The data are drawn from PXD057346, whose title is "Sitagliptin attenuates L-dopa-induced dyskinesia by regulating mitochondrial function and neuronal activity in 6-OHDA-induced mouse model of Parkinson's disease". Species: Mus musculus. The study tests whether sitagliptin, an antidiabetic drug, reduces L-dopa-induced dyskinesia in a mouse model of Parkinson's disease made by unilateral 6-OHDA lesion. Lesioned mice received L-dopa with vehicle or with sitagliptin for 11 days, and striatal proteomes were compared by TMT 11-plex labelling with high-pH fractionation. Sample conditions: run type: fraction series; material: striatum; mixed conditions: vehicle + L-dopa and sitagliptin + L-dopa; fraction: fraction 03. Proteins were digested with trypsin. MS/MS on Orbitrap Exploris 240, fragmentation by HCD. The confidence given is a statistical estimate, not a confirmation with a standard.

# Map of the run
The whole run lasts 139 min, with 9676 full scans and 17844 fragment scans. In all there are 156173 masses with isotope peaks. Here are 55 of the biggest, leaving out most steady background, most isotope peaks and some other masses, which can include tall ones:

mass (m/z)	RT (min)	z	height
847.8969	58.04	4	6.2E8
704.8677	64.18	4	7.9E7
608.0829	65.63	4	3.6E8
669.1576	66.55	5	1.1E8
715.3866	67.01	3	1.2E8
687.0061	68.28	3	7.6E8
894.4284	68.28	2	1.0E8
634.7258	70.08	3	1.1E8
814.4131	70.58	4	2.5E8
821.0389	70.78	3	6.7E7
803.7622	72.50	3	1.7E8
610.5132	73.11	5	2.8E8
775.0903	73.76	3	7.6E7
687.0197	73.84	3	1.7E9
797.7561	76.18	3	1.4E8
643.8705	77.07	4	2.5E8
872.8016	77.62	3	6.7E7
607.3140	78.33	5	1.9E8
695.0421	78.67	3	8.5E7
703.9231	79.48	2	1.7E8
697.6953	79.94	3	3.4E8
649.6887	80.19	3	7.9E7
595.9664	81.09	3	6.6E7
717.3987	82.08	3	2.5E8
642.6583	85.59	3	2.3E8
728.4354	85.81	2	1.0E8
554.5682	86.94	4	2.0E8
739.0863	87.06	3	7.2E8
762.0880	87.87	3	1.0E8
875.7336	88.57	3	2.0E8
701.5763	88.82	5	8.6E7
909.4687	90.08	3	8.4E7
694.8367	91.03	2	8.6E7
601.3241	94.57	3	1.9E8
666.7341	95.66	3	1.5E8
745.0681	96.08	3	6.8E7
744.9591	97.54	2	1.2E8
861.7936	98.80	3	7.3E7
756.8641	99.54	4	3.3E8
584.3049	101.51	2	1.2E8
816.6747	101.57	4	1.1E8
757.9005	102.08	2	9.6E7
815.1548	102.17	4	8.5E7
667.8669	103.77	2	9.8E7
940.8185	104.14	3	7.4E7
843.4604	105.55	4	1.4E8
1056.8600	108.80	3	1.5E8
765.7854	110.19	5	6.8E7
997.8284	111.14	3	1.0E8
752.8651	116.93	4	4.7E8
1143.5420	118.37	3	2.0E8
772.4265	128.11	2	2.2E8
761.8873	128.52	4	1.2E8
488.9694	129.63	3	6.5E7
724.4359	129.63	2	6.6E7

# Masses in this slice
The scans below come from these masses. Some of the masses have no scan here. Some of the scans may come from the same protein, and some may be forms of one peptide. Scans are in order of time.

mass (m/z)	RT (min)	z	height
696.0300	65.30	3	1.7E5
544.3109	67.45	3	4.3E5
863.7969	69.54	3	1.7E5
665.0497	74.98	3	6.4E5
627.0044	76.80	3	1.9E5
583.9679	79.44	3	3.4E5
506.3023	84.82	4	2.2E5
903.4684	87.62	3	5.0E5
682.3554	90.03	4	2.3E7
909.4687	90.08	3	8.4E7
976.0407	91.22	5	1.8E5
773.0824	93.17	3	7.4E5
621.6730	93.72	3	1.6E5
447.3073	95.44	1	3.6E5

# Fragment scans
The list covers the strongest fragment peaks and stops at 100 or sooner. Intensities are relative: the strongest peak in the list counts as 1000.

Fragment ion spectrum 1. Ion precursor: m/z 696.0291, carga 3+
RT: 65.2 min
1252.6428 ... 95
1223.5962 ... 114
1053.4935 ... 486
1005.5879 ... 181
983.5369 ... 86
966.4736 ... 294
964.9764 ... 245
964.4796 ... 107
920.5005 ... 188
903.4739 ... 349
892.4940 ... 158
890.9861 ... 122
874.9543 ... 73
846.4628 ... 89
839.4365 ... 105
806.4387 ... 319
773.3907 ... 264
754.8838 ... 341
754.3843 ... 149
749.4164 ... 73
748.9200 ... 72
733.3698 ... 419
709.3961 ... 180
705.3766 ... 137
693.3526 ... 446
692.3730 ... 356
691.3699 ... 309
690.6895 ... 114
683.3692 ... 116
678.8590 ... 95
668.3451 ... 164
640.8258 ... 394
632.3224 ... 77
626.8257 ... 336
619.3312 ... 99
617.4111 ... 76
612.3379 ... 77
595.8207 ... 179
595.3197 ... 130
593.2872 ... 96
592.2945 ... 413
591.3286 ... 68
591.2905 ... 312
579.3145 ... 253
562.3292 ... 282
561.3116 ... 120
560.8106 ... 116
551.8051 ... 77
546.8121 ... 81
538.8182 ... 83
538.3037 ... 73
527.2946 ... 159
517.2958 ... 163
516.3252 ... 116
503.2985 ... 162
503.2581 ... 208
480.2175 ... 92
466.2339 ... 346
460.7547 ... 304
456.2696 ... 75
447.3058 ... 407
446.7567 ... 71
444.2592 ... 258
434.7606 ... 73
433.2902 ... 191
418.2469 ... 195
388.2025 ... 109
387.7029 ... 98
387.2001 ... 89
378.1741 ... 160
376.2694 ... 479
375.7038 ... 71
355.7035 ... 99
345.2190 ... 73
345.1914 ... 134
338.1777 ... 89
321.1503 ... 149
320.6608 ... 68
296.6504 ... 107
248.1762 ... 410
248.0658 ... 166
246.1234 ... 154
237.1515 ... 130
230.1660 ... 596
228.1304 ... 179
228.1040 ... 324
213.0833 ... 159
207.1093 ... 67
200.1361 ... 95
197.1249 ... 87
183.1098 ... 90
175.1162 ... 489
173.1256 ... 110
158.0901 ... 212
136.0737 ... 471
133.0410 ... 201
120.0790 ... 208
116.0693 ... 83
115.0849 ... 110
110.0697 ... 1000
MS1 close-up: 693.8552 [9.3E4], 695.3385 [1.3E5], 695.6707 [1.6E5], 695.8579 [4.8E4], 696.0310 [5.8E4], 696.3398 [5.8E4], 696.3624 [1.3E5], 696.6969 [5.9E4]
Best match: (+229.16)-SRYNLGISC(+57.02)INLGAYR
Match confidence: 99%
Lower-ranked matches: none
Assignments:
230.1660  intact tag
175.1162  y1
1053.4935  y9
136.0737  Imm-Y
693.3526  y6
733.3698  b4-NH3
640.8258  b9++
903.4739  b6-NH3
466.2339  y4
806.4387  y7
460.7547  b6++
966.4736  y8
579.3145  y5
158.0901  y1-NH3
133.0410  Imm-C(cam)
920.5005  b6
517.2958  b7++
754.3843  b11++
321.1503  y2-NH3
237.1515  b2++
561.3116  b8++ M+1
560.8106  b8++
1223.5962  y11
839.4365  b13++
619.3312  b3-NH3
338.1777  y2
846.4628  b5-NH3
551.8051  b8-H2O++
456.2696  b2-NH3
874.9543  b14++
375.7038  b4++

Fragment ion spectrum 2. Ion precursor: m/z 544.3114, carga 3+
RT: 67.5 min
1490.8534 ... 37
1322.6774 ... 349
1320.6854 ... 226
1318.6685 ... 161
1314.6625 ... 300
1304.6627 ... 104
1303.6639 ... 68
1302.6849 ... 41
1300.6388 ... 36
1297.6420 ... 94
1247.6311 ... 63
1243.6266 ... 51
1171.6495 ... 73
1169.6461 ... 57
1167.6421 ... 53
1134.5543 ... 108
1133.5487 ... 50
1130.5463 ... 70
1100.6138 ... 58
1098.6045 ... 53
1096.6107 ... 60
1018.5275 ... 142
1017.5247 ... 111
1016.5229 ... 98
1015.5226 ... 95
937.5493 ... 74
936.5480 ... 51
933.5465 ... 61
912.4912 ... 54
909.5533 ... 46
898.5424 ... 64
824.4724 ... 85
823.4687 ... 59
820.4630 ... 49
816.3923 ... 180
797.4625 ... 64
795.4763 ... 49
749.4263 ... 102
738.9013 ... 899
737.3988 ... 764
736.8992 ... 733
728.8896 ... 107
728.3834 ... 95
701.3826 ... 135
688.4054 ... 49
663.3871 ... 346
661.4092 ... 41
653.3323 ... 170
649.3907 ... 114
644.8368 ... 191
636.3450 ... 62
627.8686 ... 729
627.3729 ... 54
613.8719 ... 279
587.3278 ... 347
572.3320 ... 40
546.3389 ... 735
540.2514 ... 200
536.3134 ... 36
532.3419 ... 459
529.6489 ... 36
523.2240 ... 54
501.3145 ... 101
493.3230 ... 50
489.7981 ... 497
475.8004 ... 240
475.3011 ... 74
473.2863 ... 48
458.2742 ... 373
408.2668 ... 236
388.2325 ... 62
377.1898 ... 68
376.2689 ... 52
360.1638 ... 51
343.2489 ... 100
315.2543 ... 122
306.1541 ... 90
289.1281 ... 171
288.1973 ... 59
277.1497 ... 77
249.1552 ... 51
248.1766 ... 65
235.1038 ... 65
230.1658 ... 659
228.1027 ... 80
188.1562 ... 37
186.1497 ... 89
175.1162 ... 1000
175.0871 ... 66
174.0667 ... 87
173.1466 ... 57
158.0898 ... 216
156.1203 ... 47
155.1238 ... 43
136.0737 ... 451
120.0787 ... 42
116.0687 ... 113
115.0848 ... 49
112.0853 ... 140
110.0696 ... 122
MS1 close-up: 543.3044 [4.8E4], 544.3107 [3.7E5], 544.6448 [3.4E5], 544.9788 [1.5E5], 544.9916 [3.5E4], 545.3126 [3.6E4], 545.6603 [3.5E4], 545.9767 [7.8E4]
Best match: (+229.16)-IDK(+229.16)YLYAMR
Match confidence: 99%
Lower-ranked matches: none
Assignments:
175.1162  y1
546.3389  b5++
627.8686  b6++
230.1658  intact tag
489.7981  b4++
136.0737  Imm-Y
458.2742  b2
587.3278  y7++
663.3871  b7++
408.2668  b3++
158.0898  y1-NH3
540.2514  y4
644.8368  y8++
816.3923  y6
289.1281  y2-NH3
653.3323  y5
112.0853  Imm-R-NH3
315.2543  a1
749.4263  int. DK(+229.16)YL
343.2489  b1
306.1541  y2
377.1898  y3
797.4625  int. K(+229.16)YLY
636.3450  int. DK(+229.16)Y
523.2240  y4-NH3
360.1638  y3-NH3

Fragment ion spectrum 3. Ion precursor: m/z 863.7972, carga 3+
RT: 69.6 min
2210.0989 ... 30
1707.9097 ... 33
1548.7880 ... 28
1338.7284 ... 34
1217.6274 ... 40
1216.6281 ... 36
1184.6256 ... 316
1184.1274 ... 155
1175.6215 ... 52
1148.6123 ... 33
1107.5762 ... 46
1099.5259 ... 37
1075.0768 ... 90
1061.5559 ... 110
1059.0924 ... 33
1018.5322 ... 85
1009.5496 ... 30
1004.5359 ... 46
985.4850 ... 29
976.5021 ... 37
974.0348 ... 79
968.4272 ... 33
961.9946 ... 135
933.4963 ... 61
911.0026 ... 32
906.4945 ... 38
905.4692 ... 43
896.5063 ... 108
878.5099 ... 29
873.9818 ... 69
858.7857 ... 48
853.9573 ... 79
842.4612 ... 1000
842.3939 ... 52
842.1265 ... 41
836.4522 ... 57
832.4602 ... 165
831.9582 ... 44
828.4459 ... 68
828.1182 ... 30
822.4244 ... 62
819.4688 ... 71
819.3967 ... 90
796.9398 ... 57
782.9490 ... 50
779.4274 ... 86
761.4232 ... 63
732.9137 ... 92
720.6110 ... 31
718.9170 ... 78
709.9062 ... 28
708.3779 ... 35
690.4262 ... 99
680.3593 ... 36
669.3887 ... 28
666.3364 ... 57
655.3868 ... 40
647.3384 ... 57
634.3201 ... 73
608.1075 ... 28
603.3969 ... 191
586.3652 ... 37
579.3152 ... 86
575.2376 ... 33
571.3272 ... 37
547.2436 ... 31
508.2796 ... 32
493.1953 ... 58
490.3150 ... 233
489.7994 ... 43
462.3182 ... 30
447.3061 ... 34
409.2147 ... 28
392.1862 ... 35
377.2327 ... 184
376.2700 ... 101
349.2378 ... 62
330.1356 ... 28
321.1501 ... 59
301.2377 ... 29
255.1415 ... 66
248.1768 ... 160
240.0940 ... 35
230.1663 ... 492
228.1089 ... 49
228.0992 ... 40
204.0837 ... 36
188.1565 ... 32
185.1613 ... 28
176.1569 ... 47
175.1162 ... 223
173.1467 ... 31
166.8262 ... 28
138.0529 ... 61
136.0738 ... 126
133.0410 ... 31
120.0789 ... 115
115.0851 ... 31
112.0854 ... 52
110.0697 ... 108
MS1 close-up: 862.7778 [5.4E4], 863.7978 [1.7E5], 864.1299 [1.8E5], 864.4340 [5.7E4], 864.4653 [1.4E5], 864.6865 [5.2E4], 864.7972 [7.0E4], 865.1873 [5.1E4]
Best match: (+229.16)-FLLSESGSGK(+229.16)GAAM(+15.99)VTAVAYR
Match confidence: 99%
Lower-ranked matches: none
Assignments:
842.4612  precursor-CH4SO+++
230.1663  intact tag
490.3150  b2
175.1162  y1
603.3969  b3
377.2327  b1
832.4602  b13++
136.0738  Imm-Y
120.0789  Imm-F
1061.5559  y11-CH4SO
690.4262  b4
732.9137  b10++
579.3152  y5
779.4274  y7
819.4688  b5
761.4232  b11++
349.2378  a1
933.4963  y9-CH4SO
321.1501  y2-NH3
796.9398  b12++
112.0854  Imm-R-NH3
1004.5359  y10-CH4SO
1107.5762  b9
906.4945  b6
680.3593  y6
392.1862  y3-NH3
508.2796  y4
462.3182  a2
985.4850  y18-NH3++
878.5099  a6
409.2147  y3

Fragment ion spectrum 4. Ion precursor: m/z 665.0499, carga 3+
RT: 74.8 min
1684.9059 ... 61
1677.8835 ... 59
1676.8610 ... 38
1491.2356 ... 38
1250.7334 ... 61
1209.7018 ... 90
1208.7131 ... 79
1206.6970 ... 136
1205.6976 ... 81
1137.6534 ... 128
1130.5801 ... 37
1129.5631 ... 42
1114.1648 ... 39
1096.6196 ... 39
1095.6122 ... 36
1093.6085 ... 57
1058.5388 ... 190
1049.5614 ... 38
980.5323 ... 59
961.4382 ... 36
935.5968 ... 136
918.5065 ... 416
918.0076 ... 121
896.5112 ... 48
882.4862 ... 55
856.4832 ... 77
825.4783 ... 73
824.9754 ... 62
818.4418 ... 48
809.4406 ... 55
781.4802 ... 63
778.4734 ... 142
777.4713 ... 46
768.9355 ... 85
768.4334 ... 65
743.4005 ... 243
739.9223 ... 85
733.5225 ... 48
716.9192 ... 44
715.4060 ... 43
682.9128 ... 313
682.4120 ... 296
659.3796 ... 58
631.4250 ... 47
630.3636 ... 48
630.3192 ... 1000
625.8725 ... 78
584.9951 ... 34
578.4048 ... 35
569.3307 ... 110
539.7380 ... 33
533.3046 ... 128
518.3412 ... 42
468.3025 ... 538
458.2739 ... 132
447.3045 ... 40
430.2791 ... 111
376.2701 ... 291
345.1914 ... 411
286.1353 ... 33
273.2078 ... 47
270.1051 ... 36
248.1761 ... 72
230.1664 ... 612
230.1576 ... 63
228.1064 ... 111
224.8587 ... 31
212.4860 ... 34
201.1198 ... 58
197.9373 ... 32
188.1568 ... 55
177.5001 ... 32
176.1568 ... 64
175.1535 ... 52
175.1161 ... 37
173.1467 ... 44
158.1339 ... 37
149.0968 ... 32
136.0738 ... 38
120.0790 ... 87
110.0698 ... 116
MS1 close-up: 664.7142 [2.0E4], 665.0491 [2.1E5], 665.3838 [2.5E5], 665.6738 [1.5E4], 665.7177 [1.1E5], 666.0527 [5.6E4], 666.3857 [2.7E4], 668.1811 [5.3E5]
Best match: (+229.16)-DIGN(+0.98)IISDAMK(+229.16)K(+229.16)
Match confidence: 99%
Lower-ranked matches: none
Assignments:
630.3192  b4
230.1664  intact tag
468.3025  y4++
345.1914  b1
682.9128  y8++ M+1
682.4120  y8++
376.2701  y1
743.4005  b5
1058.5388  b8
935.5968  y4
458.2739  b2
1137.6534  y6
430.2791  a2
569.3307  y6++
768.9355  y10++ M+1
739.9223  y9++
625.8725  y7++
856.4832  b6
825.4783  y11++ M+1
768.4334  y10++
824.9754  y11++
1250.7334  y7
201.1198  int. IS
809.4406  b11++
733.5225  y2
715.4060  a5
286.1353  int. IGN(+0.98)

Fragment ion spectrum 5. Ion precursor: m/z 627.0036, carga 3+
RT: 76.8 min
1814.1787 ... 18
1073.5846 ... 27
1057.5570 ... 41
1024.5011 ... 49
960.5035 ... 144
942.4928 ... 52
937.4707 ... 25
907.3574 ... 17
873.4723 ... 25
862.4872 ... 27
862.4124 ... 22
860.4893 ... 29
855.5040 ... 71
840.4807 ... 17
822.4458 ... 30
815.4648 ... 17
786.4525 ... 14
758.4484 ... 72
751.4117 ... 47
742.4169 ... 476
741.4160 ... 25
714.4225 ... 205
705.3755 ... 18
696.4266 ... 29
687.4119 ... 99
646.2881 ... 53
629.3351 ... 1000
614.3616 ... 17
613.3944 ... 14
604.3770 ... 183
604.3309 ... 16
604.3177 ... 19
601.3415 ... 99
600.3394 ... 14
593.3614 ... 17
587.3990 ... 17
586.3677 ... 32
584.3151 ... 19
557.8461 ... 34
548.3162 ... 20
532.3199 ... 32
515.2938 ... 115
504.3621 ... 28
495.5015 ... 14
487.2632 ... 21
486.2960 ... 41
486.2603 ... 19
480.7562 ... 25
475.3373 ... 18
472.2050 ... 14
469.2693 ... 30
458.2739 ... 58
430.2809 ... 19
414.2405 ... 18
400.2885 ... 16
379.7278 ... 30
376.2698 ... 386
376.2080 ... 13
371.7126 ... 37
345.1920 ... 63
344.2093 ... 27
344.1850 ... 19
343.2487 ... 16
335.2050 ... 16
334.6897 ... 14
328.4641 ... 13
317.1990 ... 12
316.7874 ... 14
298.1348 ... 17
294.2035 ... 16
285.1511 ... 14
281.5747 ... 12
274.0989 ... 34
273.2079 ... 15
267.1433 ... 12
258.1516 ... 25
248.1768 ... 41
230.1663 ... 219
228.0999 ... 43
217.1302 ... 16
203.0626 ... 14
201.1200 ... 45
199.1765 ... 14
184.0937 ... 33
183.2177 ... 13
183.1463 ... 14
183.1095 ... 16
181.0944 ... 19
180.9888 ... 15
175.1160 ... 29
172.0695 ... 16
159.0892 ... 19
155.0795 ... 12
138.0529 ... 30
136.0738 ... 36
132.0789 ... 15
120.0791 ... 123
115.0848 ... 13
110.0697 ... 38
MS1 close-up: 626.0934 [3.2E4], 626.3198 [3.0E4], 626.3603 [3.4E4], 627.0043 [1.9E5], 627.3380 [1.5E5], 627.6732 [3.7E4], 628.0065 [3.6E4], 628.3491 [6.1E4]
Compared with scan 4, the neutral mass is about 114.14 Da lighter. The peaks in common include scan 4's b1, b2 and y1.
Best match: (+229.16)-DIGNIISDAM(+15.99)K(+100.02)K(+229.16)
Match confidence: 90%
Lower-ranked matches: none
Assignments:
629.3351  b4
742.4169  b5
376.2698  y1
230.1663  intact tag
714.4225  a5
604.3770  y2
960.5035  y6-CH4SO
515.2938  b3
601.3415  a4
687.4119  y3-CH4SO
758.4484  y4-CH4SO
855.5040  b6
345.1920  b1
458.2739  b2
1024.5011  y6
751.4117  y3
201.1200  int. IS
1057.5570  b8
274.0989  int. SDA
586.3677  y2-H2O
822.4458  y4
344.2093  y3-CH4SO++
1073.5846  y7-CH4SO
937.4707  y5
873.4723  y5-CH4SO
430.2809  a2
183.1095  int. IS-H2O
172.0695  int. GN
285.1511  int. IGN
203.0626  int. SD
376.2080  y3++
317.1990  a1

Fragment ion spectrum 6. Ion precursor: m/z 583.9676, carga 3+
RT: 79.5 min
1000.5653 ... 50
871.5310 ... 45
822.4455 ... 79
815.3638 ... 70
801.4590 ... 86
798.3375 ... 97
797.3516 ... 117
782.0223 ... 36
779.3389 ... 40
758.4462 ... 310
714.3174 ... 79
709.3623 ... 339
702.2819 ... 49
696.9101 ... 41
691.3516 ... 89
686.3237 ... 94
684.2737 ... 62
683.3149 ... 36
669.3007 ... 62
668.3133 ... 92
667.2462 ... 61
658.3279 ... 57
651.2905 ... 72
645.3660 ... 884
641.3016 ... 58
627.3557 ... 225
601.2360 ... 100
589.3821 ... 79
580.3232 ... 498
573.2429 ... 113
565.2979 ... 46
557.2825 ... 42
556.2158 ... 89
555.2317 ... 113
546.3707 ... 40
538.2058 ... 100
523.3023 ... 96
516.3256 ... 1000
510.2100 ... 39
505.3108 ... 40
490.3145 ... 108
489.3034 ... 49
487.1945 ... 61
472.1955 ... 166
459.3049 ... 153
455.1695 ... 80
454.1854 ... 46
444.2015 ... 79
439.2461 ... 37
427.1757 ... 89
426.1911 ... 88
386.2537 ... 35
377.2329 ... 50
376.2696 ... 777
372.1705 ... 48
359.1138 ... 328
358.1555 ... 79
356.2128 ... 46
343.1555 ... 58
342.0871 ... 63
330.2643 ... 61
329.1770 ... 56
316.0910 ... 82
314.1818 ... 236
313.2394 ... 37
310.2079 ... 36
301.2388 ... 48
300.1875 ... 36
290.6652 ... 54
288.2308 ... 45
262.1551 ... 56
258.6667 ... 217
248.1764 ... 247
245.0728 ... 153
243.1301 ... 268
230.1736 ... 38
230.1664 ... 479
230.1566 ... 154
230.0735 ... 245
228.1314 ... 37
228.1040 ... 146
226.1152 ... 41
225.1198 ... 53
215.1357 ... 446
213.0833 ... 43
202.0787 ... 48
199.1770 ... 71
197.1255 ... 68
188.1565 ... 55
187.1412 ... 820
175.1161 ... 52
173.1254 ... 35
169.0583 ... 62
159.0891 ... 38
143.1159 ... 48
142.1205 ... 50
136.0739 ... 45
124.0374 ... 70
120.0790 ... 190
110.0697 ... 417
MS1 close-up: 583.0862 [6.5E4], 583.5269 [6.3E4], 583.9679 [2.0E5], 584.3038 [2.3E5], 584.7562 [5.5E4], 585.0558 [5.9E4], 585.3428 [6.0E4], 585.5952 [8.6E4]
Best match: TLNDELEIIEGM(+15.99)K(+229.16)
Match confidence: 99%
Lower-ranked matches: none
Assignments:
516.3256  y3-CH4SO
645.3660  y4-CH4SO
187.1412  a2
376.2696  y1
580.3232  y3
230.1664  intact tag
215.1357  b2
709.3623  y4
359.1138  int. NDE
758.4462  y5-CH4SO
258.6667  y3-CH4SO++
472.1955  int. LNDE
230.1566  y2-CH4SO++
459.3049  y2-CH4SO
797.3516  b7-H2O
555.2317  b5-H2O
573.2429  b5
798.3375  b7-NH3
523.3023  y2
686.3237  b6
668.3133  b6-H2O
556.2158  b5-NH3
427.1757  b4-NH3
691.3516  y4-H2O
426.1911  b4-H2O
358.1555  int. DEL
444.2015  b4
822.4455  y5
815.3638  b7
197.1255  b2-H2O
669.3007  b6-NH3
487.1945  int. DELE
343.1555  int. LND
658.3279  a6
329.1770  b3
262.1551  y2++
290.6652  y3++
1000.5653  y7-CH4SO
372.1705  int. ELE
356.2128  int. LEI
871.5310  y6-CH4SO

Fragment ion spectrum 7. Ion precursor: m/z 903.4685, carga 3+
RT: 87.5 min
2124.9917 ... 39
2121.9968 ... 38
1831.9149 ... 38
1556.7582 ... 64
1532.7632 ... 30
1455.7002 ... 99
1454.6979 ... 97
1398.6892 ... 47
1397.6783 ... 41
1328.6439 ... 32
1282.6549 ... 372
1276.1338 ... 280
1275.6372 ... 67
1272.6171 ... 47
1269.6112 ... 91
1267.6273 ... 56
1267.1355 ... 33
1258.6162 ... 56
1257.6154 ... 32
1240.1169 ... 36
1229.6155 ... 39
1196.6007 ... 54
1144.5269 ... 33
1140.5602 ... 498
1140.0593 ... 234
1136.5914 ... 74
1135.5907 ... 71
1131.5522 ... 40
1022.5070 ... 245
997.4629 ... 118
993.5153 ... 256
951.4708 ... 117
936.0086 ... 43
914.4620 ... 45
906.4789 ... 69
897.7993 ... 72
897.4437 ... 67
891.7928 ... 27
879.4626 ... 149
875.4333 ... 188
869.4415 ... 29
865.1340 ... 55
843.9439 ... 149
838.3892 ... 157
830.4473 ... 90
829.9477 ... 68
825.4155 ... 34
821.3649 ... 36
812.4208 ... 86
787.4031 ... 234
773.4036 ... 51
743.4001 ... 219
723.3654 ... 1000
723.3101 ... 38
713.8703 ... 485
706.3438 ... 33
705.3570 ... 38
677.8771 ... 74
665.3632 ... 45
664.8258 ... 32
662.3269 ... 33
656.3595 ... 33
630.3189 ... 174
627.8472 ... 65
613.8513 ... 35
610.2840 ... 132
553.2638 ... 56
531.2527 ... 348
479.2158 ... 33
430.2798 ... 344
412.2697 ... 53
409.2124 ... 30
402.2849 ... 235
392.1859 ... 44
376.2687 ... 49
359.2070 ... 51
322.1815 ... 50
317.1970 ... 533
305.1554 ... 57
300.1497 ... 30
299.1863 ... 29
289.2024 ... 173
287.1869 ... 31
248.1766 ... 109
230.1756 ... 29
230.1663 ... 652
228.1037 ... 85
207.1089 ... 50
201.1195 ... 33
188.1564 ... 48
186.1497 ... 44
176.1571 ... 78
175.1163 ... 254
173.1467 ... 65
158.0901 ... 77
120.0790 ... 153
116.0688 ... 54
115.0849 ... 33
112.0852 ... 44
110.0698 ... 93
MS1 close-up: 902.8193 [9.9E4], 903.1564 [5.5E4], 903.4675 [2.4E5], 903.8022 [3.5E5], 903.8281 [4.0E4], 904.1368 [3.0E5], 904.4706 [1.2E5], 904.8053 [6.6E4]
Best match: (+229.16)-SIPDGS(-18.01)EK(+229.16)GDFIALDLGGSSFR
Match confidence: 50%
Lower-ranked matches: (+229.16)-SIPD(-18.01)GSEK(+229.16)GDFIALDLGGSSFR (25%); (+229.16)-SIPDGSE(-18.01)K(+229.16)GDFIALDLGGSSFR (15%)
These differ only in where the modification sits.
Assignments under the best match:
723.3654  y7
230.1663  intact tag
317.1970  b1
1140.5602  y20++ M+1
713.8703  b10++
1282.6549  y12
430.2798  b2
993.5153  b15++
175.1163  y1
1022.5070  y10
402.2849  a2
1140.0593  y20++
787.4031  b11++
289.2024  a1
838.3892  y8
120.0790  Imm-F
879.4626  b13++
843.9439  b12++
610.2840  y6
951.4708  y9
1455.7002  y14 M+1
1454.6979  y14
158.0901  y1-NH3
1136.5914  y11 M+1
1135.5907  y11
906.4789  y15++
897.4437  b7
627.8472  b8++
305.1554  y2-NH3
553.2638  y5
1196.6007  y21++
412.2697  b2-H2O
322.1815  y2
1398.6892  y13 M+1
112.0852  Imm-R-NH3
392.1859  y3-NH3
936.0086  b14++
1397.6783  y13
1131.5522  y20-NH3++
705.3570  y7-H2O
821.3649  y8-NH3
825.4155  int. PDGS(-18.01)EK(+229.16)
706.3438  y7-NH3
656.3595  b9++
479.2158  y4-NH3
300.1497  int. ALD
409.2124  y3
869.4415  a7

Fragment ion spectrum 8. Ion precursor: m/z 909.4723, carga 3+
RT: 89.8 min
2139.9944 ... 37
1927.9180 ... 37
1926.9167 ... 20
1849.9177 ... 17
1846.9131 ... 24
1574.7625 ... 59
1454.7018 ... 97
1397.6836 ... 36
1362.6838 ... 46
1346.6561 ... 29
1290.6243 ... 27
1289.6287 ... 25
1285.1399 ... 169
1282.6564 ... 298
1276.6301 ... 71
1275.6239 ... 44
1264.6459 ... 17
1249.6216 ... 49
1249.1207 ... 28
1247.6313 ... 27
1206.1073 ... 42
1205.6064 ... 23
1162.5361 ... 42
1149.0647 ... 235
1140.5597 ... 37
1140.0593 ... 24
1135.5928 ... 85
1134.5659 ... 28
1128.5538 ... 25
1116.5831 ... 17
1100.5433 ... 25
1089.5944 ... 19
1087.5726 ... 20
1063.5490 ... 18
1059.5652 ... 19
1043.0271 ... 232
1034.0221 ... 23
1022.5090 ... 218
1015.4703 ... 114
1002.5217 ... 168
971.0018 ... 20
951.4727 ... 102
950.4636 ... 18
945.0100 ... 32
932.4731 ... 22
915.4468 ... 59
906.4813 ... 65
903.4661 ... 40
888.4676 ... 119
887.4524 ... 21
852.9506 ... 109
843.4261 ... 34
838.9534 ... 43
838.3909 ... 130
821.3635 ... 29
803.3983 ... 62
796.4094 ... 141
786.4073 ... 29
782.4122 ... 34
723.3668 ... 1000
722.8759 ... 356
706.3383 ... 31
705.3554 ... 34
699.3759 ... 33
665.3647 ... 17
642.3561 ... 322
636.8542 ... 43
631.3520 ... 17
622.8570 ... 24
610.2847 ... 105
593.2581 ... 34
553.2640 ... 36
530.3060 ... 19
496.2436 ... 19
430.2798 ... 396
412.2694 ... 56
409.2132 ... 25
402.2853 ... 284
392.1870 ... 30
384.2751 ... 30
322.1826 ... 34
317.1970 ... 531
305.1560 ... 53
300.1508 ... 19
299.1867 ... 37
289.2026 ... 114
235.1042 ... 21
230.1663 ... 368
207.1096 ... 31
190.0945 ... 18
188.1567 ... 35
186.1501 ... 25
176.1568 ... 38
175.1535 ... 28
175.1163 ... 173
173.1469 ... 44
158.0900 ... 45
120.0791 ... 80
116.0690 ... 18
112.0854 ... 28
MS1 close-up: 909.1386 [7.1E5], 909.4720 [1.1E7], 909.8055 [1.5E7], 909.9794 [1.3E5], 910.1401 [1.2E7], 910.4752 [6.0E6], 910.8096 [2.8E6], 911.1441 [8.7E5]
Best match: (+229.16)-SIPDGSEK(+229.16)GDFIALDLGGSSFR
Match confidence: 99%
Lower-ranked matches: none
Assignments:
723.3668  y7
317.1970  b1
430.2798  b2
230.1663  intact tag
722.8759  b10++
642.3561  b4
1282.6564  y12
402.2853  a2
1149.0647  y20++
1043.0271  y18++
1022.5090  y10
175.1163  y1
1002.5217  b15++
796.4094  b11++
838.3909  y8
888.4676  b13++
289.2026  a1
852.9506  b12++
610.2847  y6
951.4727  y9
1454.7018  y14
1135.5928  y11
120.0791  Imm-F
906.4813  y15++
915.4468  b7
412.2694  b2-H2O
305.1560  y2-NH3
158.0900  y1-NH3
636.8542  b8++
1206.1073  y21++ M+1
903.4661  precursor-H2O+++
1140.5597  y20-NH3++
553.2640  y5
1397.6836  y13
705.3554  y7-H2O
322.1826  y2
843.4261  int. PDGSEK(+229.16)
593.2581  y6-NH3
699.3759  b5
945.0100  b14++
706.3383  y7-NH3
207.1096  int. SF-CO
392.1870  y3-NH3
786.4073  b6
821.3635  y8-NH3
112.0854  Imm-R-NH3
1100.5433  y19++
409.2132  y3
1140.0593  y20-H2O++
1034.0221  y18-H2O++
1205.6064  y21++
887.4524  a7
235.1042  int. SF
971.0018  y16++
1087.5726  b17++
530.3060  int. K(+229.16)GD
496.2436  y4
300.1508  int. ALD
665.3647  b9++
631.3520  int. GSEK(+229.16)
1264.6459  y12-H2O

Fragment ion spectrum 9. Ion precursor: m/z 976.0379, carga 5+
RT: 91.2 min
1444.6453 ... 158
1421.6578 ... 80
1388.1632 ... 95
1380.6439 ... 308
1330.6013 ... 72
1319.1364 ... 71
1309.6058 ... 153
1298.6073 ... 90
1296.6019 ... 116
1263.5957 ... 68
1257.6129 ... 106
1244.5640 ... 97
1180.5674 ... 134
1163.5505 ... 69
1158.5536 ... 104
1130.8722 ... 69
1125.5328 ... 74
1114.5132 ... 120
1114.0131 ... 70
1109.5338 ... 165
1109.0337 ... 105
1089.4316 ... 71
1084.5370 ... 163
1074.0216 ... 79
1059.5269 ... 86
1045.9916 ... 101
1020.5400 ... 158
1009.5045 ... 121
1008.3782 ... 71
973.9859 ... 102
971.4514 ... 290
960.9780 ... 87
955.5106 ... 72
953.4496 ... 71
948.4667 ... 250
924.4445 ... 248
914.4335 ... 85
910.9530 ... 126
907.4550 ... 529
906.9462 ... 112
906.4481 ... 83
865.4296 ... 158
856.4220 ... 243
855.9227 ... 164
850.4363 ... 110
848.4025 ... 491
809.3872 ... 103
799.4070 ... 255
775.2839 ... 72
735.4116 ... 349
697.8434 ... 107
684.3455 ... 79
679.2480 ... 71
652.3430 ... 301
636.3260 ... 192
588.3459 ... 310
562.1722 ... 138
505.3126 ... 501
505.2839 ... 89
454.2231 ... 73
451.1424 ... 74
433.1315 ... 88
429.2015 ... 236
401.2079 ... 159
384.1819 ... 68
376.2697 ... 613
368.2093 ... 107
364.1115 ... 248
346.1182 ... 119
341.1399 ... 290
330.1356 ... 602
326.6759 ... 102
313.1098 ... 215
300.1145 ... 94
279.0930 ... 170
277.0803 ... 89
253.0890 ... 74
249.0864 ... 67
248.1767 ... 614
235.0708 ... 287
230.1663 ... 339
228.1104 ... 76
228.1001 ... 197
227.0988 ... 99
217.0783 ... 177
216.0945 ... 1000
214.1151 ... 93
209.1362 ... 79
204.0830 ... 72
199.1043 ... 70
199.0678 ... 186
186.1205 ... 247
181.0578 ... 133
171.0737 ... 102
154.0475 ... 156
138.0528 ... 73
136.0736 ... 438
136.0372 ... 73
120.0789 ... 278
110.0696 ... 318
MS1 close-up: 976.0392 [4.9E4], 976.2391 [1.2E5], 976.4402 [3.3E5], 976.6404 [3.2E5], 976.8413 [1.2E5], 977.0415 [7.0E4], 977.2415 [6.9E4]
Best match: (+229.16)-SQNVSM(+15.99)ESEVYDTPENIVHGSGSQLFDHVAEC(+57.02)LGDFM(+15.99)EK(+229.16)
Match confidence: 60%
Lower-ranked matches: none
Assignments:
376.2697  y1
907.4550  y6-CH4SO
505.3126  y2
136.0736  Imm-Y
735.4116  y4-CH4SO
230.1663  intact tag
110.0696  Imm-H
588.3459  y3-CH4SO
1380.6439  y10-CH4SO
652.3430  y3
341.1399  int. PEN
971.4514  y6
120.0789  Imm-F
799.4070  y4
364.1115  int. SM(+15.99)E
429.2015  int. QNVS
1084.5370  y7
1020.5400  y7-CH4SO
1444.6453  y10
1309.6058  y9-CH4SO
1180.5674  y8-CH4SO
346.1182  int. ESE
850.4363  y5-CH4SO
326.6759  y3++
1244.5640  y8
914.4335  y5
451.1424  int. SM(+15.99)ES
454.2231  int. PENI
953.4496  y6-H2O

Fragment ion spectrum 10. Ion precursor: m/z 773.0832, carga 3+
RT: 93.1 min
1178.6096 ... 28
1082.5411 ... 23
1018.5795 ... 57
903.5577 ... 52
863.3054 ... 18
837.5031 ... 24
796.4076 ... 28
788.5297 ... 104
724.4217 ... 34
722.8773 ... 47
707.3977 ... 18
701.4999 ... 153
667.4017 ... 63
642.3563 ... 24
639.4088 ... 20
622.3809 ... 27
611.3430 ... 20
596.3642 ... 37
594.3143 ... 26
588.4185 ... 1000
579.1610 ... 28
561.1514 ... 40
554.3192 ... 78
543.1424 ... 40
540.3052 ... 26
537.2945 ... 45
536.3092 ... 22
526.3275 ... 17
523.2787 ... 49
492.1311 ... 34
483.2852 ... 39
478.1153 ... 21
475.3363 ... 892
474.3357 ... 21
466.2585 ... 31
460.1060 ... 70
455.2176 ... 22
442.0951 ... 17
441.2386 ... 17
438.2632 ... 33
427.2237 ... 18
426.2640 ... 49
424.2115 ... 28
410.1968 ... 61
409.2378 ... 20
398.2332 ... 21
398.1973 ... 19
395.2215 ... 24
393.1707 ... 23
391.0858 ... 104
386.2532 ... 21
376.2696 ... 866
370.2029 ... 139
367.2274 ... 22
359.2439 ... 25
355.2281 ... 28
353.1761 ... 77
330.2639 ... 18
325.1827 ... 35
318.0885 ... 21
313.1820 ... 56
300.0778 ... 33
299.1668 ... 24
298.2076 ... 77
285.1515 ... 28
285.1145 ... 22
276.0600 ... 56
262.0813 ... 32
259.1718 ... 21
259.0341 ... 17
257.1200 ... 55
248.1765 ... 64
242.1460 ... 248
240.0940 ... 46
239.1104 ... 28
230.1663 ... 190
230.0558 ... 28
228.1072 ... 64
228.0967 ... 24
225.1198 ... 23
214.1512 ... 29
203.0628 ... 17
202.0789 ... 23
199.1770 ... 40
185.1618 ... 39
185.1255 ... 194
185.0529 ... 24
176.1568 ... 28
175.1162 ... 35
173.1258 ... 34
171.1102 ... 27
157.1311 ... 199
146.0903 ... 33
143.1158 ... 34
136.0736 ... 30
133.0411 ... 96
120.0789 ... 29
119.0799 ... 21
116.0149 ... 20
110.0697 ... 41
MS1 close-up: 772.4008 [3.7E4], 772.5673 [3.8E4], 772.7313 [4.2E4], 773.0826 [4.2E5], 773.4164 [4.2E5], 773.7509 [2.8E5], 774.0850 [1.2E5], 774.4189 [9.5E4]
Best match: AILQQLGLNSTC(+57.02)DDSILVK(+229.16)
Match confidence: 99%
Lower-ranked matches: none
Assignments:
588.4185  y3
475.3363  y2
376.2696  y1
242.1460  int. LQ
157.1311  a2
185.1255  b2
230.1663  intact tag
701.4999  y4
370.2029  int. LQQ
391.0858  int. C(+57.02)DD
788.5297  y5
133.0411  Imm-C(cam)
554.3192  b5
298.2076  b3
667.4017  b6
1018.5795  y7
276.0600  int. C(+57.02)D
257.1200  int. QQ
903.5577  y6
426.2640  b4
537.2945  b5-NH3
483.2852  int. ILQQ
724.4217  b7
492.1311  int. TC(+57.02)DD
143.1158  int. LG-CO
300.0778  int. DDS-H2O
262.0813  int. TC(+57.02)
214.1512  int. LQ-CO
355.2281  int. ILQ
1178.6096  y8
285.1515  int. GLN
171.1102  int. LG
359.2439  y1-NH3
185.0529  int. DS-H2O
299.1668  int. QLG
837.5031  b8
202.0789  int. NS
536.3092  b5-H2O
318.0885  int. DDS
478.1153  int. C(+57.02)DDS
398.2332  int. LGLN
386.2532  y5-NH3++
639.4088  a6
409.2378  b4-NH3
427.2237  int. QQLG
707.3977  b7-NH3
203.0628  int. DS
526.3275  a5

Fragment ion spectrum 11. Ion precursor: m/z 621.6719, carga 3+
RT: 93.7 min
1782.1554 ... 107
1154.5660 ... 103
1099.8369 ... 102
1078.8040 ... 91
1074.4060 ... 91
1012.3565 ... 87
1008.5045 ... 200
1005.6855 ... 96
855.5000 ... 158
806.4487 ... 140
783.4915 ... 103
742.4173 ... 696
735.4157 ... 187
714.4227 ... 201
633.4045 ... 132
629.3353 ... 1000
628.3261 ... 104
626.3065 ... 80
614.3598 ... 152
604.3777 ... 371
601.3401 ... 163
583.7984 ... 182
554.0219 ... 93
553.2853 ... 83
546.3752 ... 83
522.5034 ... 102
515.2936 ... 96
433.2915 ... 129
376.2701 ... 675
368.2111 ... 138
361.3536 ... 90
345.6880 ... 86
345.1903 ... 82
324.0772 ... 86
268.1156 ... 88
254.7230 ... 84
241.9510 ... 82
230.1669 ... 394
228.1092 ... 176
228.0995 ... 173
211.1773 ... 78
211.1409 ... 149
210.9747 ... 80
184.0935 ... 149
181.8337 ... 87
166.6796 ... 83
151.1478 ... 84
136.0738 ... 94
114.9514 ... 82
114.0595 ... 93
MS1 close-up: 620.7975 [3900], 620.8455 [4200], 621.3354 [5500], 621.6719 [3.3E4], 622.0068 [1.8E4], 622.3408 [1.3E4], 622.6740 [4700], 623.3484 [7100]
Against scan 5, the neutral mass is about 16.00 Da lighter. Shared peaks include scan 5's b1, b3, b4, b5, b6, y1 and y2. Moved by the same mass, divided by the ion's charge: scan 5's y3 to 735.4157, y3++ to 368.2111, y4 to 806.4487, y6 to 1008.5045.
Best match: (+229.16)-DIGNIISDAMK(+100.02)K(+229.16)
Match confidence: 90%
Lower-ranked matches: none
Assignments:
629.3353  b4
742.4173  b5
376.2701  y1
230.1669  intact tag
604.3777  y2
714.4227  a5
1008.5045  y6
735.4157  y3
601.3401  a4
855.5000  b6
806.4487  y4
368.2111  y3++
515.2936  b3
345.1903  b1

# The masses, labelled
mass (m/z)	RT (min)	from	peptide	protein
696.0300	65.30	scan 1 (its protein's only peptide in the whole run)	(+229.16)-SRYNLGISC(+57.02)INLGAYR	Pex5l (rests on one peptide)
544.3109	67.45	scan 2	(+229.16)-IDK(+229.16)YLYAMR	Hk1
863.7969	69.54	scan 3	(+229.16)-FLLSESGSGK(+229.16)GAAM(+15.99)VTAVAYR	Hk1
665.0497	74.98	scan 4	(+229.16)-DIGN(+0.98)IISDAMK(+229.16)K(+229.16)	Hspd1
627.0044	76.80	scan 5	(+229.16)-DIGNIISDAM(+15.99)K(+100.02)K(+229.16)	Hspd1
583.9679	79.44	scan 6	TLNDELEIIEGM(+15.99)K(+229.16)	Hspd1
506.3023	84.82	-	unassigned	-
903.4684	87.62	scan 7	(+229.16)-SIPDGS(-18.01)EK(+229.16)GDFIALDLGGSSFR (site uncertain)	Hk1
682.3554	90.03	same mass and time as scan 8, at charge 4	(+229.16)-SIPDGSEK(+229.16)GDFIALDLGGSSFR	Hk1
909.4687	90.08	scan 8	(+229.16)-SIPDGSEK(+229.16)GDFIALDLGGSSFR	Hk1
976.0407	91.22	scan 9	(+229.16)-SQNVSM(+15.99)ESEVYDTPENIVHGSGSQLFDHVAEC(+57.02)LGDFM(+15.99)EK(+229.16) (uncertain)	Hk1, if the peptide is right
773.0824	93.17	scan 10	AILQQLGLNSTC(+57.02)DDSILVK(+229.16)	Hk1
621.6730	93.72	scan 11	(+229.16)-DIGNIISDAMK(+100.02)K(+229.16)	Hspd1
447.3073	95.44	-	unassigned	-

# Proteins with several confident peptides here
- Scans 2, 3, 7, 8 and 10: 4 peptides of Hexokinase-1 (Hk1, P17710). These scans cover residues 78-86, 126-147, 498-518 and 858-876 of its 974 residues. Scan 9 may belong here too.
- Scans 4, 5, 6 and 11: 2 peptides of 60 kDa heat shock protein, mitochondrial (Hspd1, P63038). These scans cover residues 181-192 and 206-218 of its 573 residues.